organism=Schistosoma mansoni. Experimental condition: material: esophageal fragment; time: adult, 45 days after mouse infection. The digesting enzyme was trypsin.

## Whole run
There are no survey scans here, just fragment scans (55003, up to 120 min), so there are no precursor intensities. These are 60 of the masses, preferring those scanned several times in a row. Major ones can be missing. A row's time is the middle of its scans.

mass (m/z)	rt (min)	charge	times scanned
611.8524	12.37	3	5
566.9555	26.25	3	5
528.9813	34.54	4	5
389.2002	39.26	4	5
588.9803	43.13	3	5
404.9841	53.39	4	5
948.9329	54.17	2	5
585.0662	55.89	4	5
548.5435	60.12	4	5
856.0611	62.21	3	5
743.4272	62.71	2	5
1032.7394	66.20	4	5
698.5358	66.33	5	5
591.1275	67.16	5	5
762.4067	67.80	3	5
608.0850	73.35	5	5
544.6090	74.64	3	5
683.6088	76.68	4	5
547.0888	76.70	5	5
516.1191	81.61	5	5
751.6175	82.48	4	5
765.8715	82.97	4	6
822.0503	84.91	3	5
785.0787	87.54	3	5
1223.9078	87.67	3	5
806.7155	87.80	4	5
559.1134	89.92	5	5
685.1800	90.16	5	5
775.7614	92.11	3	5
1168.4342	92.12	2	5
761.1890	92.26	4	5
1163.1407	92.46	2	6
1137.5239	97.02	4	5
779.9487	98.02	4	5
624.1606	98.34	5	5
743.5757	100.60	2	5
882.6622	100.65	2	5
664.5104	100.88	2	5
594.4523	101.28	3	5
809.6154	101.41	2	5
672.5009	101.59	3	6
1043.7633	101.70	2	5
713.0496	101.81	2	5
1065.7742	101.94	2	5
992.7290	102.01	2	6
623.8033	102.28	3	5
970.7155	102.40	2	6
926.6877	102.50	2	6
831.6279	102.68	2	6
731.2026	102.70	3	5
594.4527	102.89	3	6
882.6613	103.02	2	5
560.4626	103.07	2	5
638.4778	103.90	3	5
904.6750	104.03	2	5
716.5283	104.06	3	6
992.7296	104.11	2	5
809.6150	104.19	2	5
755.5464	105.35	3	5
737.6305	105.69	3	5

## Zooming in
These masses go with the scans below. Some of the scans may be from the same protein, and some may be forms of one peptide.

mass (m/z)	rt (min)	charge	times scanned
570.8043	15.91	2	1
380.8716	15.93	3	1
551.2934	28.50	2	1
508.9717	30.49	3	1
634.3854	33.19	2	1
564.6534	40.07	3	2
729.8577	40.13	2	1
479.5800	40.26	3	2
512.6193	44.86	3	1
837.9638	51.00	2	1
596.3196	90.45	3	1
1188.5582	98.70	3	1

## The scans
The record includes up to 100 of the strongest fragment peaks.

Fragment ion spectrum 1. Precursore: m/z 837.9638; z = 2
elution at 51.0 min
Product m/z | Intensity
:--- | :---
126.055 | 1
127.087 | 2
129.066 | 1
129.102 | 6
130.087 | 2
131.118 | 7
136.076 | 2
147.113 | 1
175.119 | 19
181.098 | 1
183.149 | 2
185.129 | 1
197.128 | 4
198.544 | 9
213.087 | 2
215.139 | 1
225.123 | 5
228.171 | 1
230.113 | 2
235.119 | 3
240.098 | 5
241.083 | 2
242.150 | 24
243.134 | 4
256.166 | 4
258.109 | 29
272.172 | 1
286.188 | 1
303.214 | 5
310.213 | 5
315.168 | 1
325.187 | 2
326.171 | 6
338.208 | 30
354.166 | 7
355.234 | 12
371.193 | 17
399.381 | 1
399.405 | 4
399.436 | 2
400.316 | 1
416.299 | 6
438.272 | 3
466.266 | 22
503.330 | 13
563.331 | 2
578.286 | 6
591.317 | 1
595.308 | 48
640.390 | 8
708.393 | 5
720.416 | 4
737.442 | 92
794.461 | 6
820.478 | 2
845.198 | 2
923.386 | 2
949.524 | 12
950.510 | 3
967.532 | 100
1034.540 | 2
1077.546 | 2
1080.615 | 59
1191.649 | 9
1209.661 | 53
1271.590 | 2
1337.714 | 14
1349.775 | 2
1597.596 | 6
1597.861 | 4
Sequence: [Gln->pyro-Glu]-QLLQEIETPHSLKR - secure
Interpreted peaks:
967.532	y8+
737.442	y6+
1080.615	y9+
1209.661	y10+
595.308	b5+
338.208	b3+
258.109	internal-QE
242.150	internal-LQ
466.266	b4+
175.119	y1+
371.193	internal-LQE
1337.714	y11+
503.330	y4+
355.234	internal-LLQ
949.524	y8-H2O+
1191.649	y10-H2O+
640.390	y5+
416.299	y3+
578.286	b5-NH3+
303.214	y2+
708.393	b6+
225.123	b2+
240.098	internal-QE-H2O
310.213	a3+
197.128	a2+
720.416	y6-NH3+
243.134	internal-EI
438.272	a4+
235.119	internal-PH
950.510	y8-NH3+
563.331	internal-PHSLK
820.478	y7-H2O+
230.113	internal-QE-CO
215.139	internal-EI-CO
286.188	y2-NH3+

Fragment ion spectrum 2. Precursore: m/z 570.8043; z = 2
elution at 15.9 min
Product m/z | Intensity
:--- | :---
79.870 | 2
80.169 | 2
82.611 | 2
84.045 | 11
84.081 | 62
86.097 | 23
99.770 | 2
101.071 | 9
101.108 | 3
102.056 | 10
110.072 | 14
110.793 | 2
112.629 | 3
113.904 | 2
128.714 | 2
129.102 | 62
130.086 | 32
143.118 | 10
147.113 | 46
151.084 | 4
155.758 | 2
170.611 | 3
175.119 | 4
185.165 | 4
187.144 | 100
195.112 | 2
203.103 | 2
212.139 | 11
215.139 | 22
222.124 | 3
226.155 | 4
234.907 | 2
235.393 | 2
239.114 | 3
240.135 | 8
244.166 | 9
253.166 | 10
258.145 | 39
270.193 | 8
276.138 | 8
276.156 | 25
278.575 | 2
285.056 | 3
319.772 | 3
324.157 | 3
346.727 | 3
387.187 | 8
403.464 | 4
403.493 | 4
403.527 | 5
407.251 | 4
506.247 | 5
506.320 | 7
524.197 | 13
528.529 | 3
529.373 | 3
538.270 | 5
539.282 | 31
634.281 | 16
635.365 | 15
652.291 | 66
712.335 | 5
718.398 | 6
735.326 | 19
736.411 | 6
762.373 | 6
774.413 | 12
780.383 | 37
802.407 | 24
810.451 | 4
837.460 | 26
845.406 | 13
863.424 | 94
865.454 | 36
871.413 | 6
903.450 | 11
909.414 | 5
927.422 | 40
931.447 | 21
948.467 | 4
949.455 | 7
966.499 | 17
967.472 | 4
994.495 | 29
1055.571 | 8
Sequence: LRHVETEEK - secure
Interpreted peaks:
129.102	y1-H2O+
84.081	K-NH3 immonium
147.113	y1+
258.145	y2-H2O+
865.454	b7+
130.086	y1-NH3+
994.495	b8+
837.460	a7+
276.156	y2+
86.097	L/I immonium
966.499	a8+
635.365	b5+
110.072	H immonium
84.045	E-H2O immonium
253.166	b2-NH3+
102.056	E immonium
270.193	b2+
387.187	y3-H2O+
506.320	b4+
718.398	b6-H2O+
871.413	y7+
736.411	b6+
506.247	y4+
407.251	b3+
101.108	K immonium

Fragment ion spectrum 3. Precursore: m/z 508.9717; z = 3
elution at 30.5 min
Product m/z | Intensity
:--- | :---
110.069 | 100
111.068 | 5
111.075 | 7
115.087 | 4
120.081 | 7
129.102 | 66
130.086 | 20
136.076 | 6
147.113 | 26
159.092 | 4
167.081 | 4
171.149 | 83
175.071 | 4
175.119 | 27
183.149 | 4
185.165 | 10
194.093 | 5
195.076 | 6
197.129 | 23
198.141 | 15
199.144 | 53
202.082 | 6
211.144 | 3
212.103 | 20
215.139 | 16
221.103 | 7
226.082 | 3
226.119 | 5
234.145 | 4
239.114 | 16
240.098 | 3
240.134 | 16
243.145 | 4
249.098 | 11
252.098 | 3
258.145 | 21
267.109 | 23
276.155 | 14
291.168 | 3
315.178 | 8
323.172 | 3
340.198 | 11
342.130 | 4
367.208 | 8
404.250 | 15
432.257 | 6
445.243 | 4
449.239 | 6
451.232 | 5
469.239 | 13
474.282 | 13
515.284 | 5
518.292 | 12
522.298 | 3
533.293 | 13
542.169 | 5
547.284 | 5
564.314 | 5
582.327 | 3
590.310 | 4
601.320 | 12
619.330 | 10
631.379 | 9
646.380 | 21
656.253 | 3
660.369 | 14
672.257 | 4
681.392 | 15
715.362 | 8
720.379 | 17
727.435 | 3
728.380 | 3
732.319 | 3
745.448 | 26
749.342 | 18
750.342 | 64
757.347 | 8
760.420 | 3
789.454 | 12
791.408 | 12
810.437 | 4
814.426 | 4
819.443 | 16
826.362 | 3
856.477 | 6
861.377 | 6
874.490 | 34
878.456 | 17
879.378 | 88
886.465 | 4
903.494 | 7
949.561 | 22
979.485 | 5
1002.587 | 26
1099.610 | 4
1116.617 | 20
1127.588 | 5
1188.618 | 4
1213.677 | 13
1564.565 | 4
Sequence: VVLPNKEVIEKEK - secure
Interpreted peaks:
171.149	a2+
129.102	y1-H2O+
199.144	b2+
874.490	y7+
745.448	y6+
1002.587	y8+
147.113	y1+
258.145	y2-H2O+
646.380	y5+
1116.617	y9+
130.086	y1-NH3+
404.250	y3+
681.392	b12-NH3++
276.155	y2+
469.239	internal-PNKE
533.293	y4+
1213.677	y10+
340.198	internal-PNK
315.178	y5-NH3++
856.477	y7-H2O+
515.284	y4-H2O+
1099.610	y9-NH3+
727.435	y6-H2O+

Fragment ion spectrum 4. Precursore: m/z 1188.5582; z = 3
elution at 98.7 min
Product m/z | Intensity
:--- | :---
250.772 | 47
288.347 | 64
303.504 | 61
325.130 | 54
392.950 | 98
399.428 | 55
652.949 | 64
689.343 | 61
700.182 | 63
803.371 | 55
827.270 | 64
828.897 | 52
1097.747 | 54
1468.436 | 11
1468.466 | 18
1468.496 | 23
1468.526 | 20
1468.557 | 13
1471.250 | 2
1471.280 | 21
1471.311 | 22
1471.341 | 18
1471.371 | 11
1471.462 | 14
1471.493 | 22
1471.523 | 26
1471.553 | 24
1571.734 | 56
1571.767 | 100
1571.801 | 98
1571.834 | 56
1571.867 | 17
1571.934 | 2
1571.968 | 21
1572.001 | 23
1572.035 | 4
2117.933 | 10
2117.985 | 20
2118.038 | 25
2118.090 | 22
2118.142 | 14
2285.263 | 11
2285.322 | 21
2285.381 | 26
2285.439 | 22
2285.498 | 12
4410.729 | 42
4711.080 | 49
Sequence: no confident match

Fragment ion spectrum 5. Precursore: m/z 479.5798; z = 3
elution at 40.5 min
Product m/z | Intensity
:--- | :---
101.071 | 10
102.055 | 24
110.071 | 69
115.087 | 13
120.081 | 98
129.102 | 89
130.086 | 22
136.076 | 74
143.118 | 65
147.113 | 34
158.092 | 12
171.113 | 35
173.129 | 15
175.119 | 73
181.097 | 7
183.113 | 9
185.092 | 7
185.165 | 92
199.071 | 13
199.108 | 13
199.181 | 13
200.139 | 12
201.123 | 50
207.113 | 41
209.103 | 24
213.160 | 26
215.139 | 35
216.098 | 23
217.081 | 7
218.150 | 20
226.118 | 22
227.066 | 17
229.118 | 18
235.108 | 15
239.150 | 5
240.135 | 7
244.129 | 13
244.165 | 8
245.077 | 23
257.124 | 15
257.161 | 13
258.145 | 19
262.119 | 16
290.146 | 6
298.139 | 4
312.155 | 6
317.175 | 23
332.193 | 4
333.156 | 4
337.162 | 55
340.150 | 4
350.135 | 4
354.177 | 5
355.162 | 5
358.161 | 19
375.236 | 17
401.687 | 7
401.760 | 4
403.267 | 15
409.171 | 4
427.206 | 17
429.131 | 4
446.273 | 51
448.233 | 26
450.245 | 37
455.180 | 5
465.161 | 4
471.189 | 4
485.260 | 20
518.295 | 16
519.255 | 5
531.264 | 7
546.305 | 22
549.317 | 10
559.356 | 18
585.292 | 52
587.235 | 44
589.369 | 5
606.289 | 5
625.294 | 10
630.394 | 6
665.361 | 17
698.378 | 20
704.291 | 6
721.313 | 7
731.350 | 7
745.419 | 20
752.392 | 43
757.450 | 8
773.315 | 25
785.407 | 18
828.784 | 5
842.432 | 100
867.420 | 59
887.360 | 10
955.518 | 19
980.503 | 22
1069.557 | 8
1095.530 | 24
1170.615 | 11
Sequence: VLEDIDSFDKQK - secure
Interpreted peaks:
120.081	F immonium
185.165	a2+
129.102	y1-H2O+
867.420	y7+
752.392	y6+
147.113	y1+
213.160	b2+
1095.530	y9+
102.055	E immonium
130.086	y1-NH3+
980.503	y8+
358.161	internal-LED
258.145	y2-NH3+
665.361	y5+
518.295	y4+
403.267	y3+
257.161	y2-H2O+
101.071	Q immonium
519.255	internal-FDKQ
350.135	internal-DSF
340.150	internal-LED-H2O
465.161	internal-DSFD
Looks chimeric with: AVPTNLGSLHC[Carbamidomethyl]LR [z=3] - b2+ 171.113, y1+ 175.119, y3+ 448.233, y4+ 585.292, y5+ 698.378, y6+ 785.407, y7+ 842.432, y8+ 955.518, y9+ 1069.557

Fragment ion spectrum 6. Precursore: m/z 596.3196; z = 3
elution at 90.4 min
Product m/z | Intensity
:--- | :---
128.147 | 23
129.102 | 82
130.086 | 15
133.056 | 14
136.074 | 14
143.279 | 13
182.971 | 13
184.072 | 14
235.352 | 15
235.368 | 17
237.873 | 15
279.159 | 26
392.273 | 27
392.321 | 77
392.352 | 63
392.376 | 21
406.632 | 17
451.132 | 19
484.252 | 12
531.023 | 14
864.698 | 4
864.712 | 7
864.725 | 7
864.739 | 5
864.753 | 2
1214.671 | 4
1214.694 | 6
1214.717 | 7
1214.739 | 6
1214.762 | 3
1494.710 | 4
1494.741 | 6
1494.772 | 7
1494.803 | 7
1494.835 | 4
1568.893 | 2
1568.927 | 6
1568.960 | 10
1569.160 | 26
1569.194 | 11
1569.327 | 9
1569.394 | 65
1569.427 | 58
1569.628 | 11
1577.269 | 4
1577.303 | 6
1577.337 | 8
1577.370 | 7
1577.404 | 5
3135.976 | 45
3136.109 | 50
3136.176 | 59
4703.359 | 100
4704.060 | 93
Sequence: no peptide assigned

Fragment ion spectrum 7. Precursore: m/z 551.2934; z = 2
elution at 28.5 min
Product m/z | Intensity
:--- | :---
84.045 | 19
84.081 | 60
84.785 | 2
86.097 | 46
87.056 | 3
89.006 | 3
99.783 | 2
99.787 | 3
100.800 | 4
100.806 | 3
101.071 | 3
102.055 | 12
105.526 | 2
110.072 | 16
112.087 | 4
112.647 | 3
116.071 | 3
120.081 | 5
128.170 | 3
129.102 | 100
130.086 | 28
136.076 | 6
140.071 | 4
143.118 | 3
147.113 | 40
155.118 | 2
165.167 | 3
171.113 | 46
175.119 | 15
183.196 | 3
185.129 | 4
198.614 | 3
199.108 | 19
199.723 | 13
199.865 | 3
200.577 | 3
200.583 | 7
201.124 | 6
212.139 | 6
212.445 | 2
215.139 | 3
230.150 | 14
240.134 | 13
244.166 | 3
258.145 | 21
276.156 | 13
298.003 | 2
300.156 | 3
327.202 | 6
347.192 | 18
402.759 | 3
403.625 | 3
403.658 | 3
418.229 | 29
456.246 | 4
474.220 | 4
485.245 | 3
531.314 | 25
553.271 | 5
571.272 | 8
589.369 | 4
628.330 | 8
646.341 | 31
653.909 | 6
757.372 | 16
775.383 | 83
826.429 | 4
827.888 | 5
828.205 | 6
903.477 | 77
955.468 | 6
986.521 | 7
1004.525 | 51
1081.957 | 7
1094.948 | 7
Sequence: PTKEDIAAEK - secure
Interpreted peaks:
129.102	y1-H2O+
775.383	y7+
903.477	y8+
84.081	K-NH3 immonium
1004.525	y9+
171.113	a2+
86.097	L/I immonium
147.113	y1+
646.341	y6+
418.229	y4+
130.086	y1-NH3+
531.314	y5+
258.145	y2-H2O+
199.108	b2+
84.045	E-H2O immonium
347.192	y3+
757.372	y7-H2O+
230.150	internal-TK
276.156	y2+
102.055	E immonium
571.272	b5+
628.330	y6-H2O+
986.521	y9-H2O+
327.202	b3+
955.468	b9+
212.139	internal-TK-H2O
826.429	b8+
474.220	internal-TKED
456.246	b4+
185.129	internal-IA
300.156	internal-DIA

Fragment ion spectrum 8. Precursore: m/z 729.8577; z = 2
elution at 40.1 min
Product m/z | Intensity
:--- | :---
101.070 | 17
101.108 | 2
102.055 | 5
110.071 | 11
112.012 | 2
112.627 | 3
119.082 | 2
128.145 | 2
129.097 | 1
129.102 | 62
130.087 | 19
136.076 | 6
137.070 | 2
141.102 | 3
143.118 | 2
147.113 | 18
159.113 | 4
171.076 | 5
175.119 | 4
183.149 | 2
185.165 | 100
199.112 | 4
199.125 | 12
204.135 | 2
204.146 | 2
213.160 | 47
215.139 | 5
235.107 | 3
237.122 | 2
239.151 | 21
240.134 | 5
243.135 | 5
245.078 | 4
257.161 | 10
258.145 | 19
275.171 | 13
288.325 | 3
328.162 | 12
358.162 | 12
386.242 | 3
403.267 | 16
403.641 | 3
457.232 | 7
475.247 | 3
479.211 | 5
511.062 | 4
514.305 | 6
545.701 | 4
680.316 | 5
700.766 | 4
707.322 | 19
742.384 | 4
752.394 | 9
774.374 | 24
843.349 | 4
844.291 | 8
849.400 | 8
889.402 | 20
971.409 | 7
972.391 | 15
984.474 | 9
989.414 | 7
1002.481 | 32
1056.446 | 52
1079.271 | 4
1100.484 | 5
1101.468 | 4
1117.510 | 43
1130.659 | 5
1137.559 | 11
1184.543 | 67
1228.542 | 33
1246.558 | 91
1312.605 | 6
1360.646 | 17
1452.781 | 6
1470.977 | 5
Relative to scan 5, this peptide measures about 21.98 Da heavier. Recurring here: that scan's b2+, y1+, y3+ and y6+. Moved by the same mass: that scan's y7+ to 889.402, y8+ to 1002.481, y9+ to 1117.510.
Sequence: VLEDIDSFDKQK + a sodium ion in place of a proton (+21.982 Da) (site open) - probable
Interpreted peaks:
185.165	a2+
1246.558	y10+
1184.543	b10+
129.102	y1-H2O+
1056.446	b9+
213.160	b2+
1117.510	y9+
1228.542	y10-H2O+
1002.481	y8+
889.402	y7+
707.322	b6+
130.087	y1-NH3+
258.145	y2-NH3+
147.113	y1+
101.070	Q immonium
403.267	y3+
275.171	y2+
358.162	internal-LED
257.161	y2-H2O+
752.394	y6+
984.474	y8-H2O+
457.232	b4+
1312.605	b11+
680.316	y11++
243.135	internal-LE
215.139	internal-LE-CO
1100.484	y9-NH3+
102.055	E immonium
245.078	internal-ED
235.107	internal-SF
386.242	y3-NH3+
101.108	K immonium

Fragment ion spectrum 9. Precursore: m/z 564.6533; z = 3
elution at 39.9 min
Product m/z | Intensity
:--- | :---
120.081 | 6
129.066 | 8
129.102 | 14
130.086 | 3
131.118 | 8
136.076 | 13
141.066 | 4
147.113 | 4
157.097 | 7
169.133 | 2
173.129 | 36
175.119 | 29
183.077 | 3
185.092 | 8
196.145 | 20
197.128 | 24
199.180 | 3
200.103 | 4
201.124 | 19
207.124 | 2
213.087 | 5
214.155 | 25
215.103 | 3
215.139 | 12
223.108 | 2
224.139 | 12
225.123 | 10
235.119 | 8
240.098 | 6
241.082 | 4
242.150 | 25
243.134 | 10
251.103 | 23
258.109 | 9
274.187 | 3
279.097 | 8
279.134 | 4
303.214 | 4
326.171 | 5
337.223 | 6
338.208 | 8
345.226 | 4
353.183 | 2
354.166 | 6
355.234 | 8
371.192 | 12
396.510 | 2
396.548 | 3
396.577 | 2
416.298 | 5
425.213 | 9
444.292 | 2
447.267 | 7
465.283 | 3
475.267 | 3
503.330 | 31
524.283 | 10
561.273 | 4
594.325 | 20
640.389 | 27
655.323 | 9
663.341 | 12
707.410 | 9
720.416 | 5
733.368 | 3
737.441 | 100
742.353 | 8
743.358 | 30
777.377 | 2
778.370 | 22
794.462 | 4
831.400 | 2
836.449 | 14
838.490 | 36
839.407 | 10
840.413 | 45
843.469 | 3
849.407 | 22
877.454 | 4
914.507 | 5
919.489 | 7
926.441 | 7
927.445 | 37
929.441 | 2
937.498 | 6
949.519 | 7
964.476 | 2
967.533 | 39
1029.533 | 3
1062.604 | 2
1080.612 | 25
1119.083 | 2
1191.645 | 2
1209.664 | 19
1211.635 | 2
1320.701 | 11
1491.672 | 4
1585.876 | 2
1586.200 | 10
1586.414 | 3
Compared with scan 1, this peptide measures about 17.03 Da heavier. Recurring here: scan 1's y2+, y3+, y4+, y5+, y6+, y8+, y9+ and y10+. Shifted by that mass: scan 1's b2+ to 242.150, b3+ to 355.234.
Sequence: QLLQEIETPHSLKR - secure
Interpreted peaks:
737.441	y6+
967.533	y8+
173.129	internal-SL-CO
838.490	y7+
503.330	y4+
175.119	y1+
640.389	y5+
242.150	b2+
214.155	a2+
1080.612	y9+
594.325	b5-H2O+
1209.664	y10+
201.124	internal-SL
836.449	b7-H2O+
224.139	b2-H2O+
371.192	internal-LQE
215.139	internal-EI-CO
1320.701	y11-NH3+
243.134	internal-EI
225.123	b2-NH3+
258.109	internal-QE
707.410	b6-H2O+
235.119	internal-PH
338.208	b3-NH3+
355.234	b3+
949.519	y8-H2O+
337.223	b3-H2O+
937.498	b8-H2O+
240.098	internal-QE-H2O
416.298	y3+
720.416	y6-NH3+
303.214	y2+
475.267	y8-H2O++
465.283	b4-H2O+
207.124	internal-PH-CO
1062.604	y9-H2O+
1191.645	y10-H2O+
353.183	internal-LQE-H2O

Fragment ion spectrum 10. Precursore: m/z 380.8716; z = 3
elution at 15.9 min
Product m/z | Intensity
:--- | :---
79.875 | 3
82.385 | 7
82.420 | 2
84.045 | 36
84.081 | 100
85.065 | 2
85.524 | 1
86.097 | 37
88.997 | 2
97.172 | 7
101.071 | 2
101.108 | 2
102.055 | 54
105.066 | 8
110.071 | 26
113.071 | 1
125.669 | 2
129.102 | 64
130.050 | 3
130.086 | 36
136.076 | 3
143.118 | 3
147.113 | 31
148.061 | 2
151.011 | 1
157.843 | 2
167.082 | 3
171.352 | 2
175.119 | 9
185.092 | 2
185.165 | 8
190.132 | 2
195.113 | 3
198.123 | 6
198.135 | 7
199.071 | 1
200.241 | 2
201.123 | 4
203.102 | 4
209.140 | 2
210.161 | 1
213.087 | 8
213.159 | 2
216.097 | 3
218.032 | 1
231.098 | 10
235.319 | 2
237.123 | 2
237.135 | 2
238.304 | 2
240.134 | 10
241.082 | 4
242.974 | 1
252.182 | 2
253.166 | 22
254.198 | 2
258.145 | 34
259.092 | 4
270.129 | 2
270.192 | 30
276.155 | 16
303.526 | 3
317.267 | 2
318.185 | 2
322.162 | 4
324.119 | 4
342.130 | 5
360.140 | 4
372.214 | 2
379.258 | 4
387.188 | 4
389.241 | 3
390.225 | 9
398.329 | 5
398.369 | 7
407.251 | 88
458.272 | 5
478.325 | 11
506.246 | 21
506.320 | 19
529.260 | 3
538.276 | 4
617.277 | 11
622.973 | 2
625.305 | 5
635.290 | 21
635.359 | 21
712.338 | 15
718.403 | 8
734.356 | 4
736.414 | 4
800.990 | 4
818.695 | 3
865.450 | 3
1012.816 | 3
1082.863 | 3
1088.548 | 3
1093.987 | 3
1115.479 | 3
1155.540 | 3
Same neutral mass as scan 2, in a different charge state and at about the same time. Recurring here: scan 2's b3+, b4+, b5+, b6+, b7+, y1+, y2+ and y4+.
Sequence: LRHVETEEK - secure
Interpreted peaks:
84.081	K-NH3 immonium
407.251	b3+
129.102	y1-H2O+
102.055	E immonium
86.097	L/I immonium
84.045	E-H2O immonium
130.086	y1-NH3+
258.145	y2-H2O+
147.113	y1+
270.192	b2+
110.071	H immonium
253.166	b2-NH3+
506.246	y4+
635.359	b5+
635.290	y5+
506.320	b4+
276.155	y2+
617.277	y5-H2O+
478.325	a4+
231.098	internal-ET
390.225	b3-NH3+
213.087	internal-ET-H2O
718.403	b6-H2O+
342.130	internal-ETE-H2O
241.082	internal-EE-H2O
379.258	a3+
387.188	y3-H2O+
734.356	y6+
259.092	internal-EE
203.102	y3++
360.140	internal-ETE
736.414	b6+
865.450	b7+
389.241	b3-H2O+
252.182	b2-H2O+
237.135	internal-HV
318.185	b5++
101.108	K immonium
209.140	internal-HV-CO

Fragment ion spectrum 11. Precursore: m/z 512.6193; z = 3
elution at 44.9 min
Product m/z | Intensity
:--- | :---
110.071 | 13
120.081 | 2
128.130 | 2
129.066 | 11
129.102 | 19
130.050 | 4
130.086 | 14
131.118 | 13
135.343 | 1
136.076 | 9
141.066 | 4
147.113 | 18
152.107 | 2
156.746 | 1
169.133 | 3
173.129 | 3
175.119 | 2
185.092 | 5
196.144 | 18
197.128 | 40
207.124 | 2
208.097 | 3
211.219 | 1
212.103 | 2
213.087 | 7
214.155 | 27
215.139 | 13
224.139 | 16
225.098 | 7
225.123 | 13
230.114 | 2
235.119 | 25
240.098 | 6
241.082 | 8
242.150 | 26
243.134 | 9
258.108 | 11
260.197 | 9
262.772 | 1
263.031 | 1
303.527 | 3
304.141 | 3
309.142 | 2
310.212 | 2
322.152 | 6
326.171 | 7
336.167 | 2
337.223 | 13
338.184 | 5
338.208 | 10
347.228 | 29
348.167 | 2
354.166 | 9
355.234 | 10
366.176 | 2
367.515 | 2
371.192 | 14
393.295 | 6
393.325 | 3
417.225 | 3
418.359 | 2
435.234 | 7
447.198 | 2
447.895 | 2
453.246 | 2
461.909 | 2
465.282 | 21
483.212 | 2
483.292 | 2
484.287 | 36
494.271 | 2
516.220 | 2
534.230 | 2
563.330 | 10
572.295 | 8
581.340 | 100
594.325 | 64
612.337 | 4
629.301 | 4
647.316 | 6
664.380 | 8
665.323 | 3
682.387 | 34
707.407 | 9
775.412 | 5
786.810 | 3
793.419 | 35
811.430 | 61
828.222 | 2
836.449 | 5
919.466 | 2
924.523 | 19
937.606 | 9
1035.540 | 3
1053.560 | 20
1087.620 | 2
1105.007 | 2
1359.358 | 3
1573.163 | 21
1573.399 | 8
Compared with scan 9, this peptide measures about 156.10 Da lighter. The peaks in common include that scan's b2+ and b3+. Moved by the same mass: scan 9's y2+ to 147.113 (y1+ here), y3+ to 260.197 (y2+ here), y4+ to 347.228 (y3+ here), y5+ to 484.287 (y4+ here), y6+ to 581.340 (y5+ here).
Sequence: QLLQEIETPHSLK - secure
Interpreted peaks:
581.340	y5+
594.325	b5-H2O+
811.430	y7+
484.287	y4+
793.419	y7-H2O+
682.387	y6+
347.228	y3+
214.155	a2+
242.150	b2+
235.119	internal-PH
465.282	b4-H2O+
1053.560	y9+
924.523	y8+
129.102	y1-H2O+
147.113	y1+
224.139	b2-H2O+
130.086	y1-NH3+
371.192	internal-LQE
225.123	b2-NH3+
337.223	b3-H2O+
110.071	H immonium
215.139	internal-EI-CO
258.108	internal-QE
563.330	y5-H2O+
338.208	b3-NH3+
355.234	b3+
243.134	internal-EI
707.407	b6-H2O+
260.197	y2+
664.380	y6-H2O+
225.098	internal-HS
435.234	internal-PHSL
322.152	internal-PHS
240.098	internal-QE-H2O
836.449	b7-H2O+
338.184	internal-HSL
612.337	b5+
1035.540	b9-NH3+
304.141	internal-PHS-H2O
207.124	internal-PH-CO
230.114	internal-QE-CO
483.292	b4+
336.167	internal-TPH

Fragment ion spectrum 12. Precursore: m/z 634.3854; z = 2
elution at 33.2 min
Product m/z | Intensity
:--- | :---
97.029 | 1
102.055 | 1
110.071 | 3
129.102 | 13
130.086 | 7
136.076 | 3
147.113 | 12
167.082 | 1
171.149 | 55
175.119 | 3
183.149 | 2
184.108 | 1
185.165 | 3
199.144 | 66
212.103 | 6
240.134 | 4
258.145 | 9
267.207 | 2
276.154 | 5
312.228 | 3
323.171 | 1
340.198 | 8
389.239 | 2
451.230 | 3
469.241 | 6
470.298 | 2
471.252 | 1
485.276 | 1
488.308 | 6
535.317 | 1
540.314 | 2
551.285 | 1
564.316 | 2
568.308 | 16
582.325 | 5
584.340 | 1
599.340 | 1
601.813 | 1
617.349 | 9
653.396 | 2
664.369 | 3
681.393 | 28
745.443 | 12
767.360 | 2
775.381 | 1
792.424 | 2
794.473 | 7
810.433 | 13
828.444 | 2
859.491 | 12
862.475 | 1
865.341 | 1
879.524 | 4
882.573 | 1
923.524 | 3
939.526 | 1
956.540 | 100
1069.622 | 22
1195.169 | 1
Relative to scan 3, this peptide measures about 257.14 Da lighter. The peaks in common include scan 3's b2+, y1+ and y2+. Moved by the same mass: scan 3's y5+ to 389.239 (y3+ here), y6+ to 488.308 (y4+ here), y7+ to 617.349 (y5+ here), y8+ to 745.443 (y6+ here), y9+ to 859.491 (y7+ here).
Sequence: VVLPNKEVIEK - secure
Interpreted peaks:
956.540	y8+
199.144	b2+
171.149	a2+
681.393	internal-PNKEVI
1069.622	y9+
568.308	internal-PNKEV
129.102	y1-H2O+
745.443	y6+
859.491	y7+
147.113	y1+
258.145	y2-H2O+
617.349	y5+
340.198	internal-PNK
130.086	y1-NH3+
212.103	internal-PN
488.308	y4+
469.241	internal-PNKE
276.154	y2+
879.524	b8+
312.228	b3+
389.239	y3+
470.298	y4-H2O+
599.340	y5-H2O+
535.317	y9++
184.108	internal-PN-CO
102.055	E immonium

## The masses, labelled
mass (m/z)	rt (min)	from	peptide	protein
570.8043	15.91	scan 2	LRHVETEEK	Thymosin beta (G4VAQ2)
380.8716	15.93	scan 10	LRHVETEEK	Thymosin beta (G4VAQ2)
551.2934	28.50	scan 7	PTKEDIAAEK	Thymosin beta (G4VAQ2)
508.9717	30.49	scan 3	VVLPNKEVIEKEK	Thymosin beta (G4VAQ2)
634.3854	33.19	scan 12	VVLPNKEVIEK	Thymosin beta (G4VAQ2)
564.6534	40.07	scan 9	QLLQEIETPHSLKR	Thymosin beta (G4VAQ2)
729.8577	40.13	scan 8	VLEDIDSFDKQK with a sodium ion in place of a proton (+21.982 Da) (unlocalised)	Thymosin beta (G4VAQ2)
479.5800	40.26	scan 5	VLEDIDSFDKQK	Thymosin beta (G4VAQ2)
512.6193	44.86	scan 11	QLLQEIETPHSLK	Thymosin beta (G4VAQ2)
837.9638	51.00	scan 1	[Gln->pyro-Glu]-QLLQEIETPHSLKR	Thymosin beta (G4VAQ2)
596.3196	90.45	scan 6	no label	-
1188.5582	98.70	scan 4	no label	-

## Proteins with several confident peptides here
- Scans 1, 2, 3, 5, 7, 8, 9, 10, 11 and 12: 7 peptides of Thymosin beta (G4VAQ2). These scans cover residues 7-40, 44-57 and 67-76 of its 79 residues.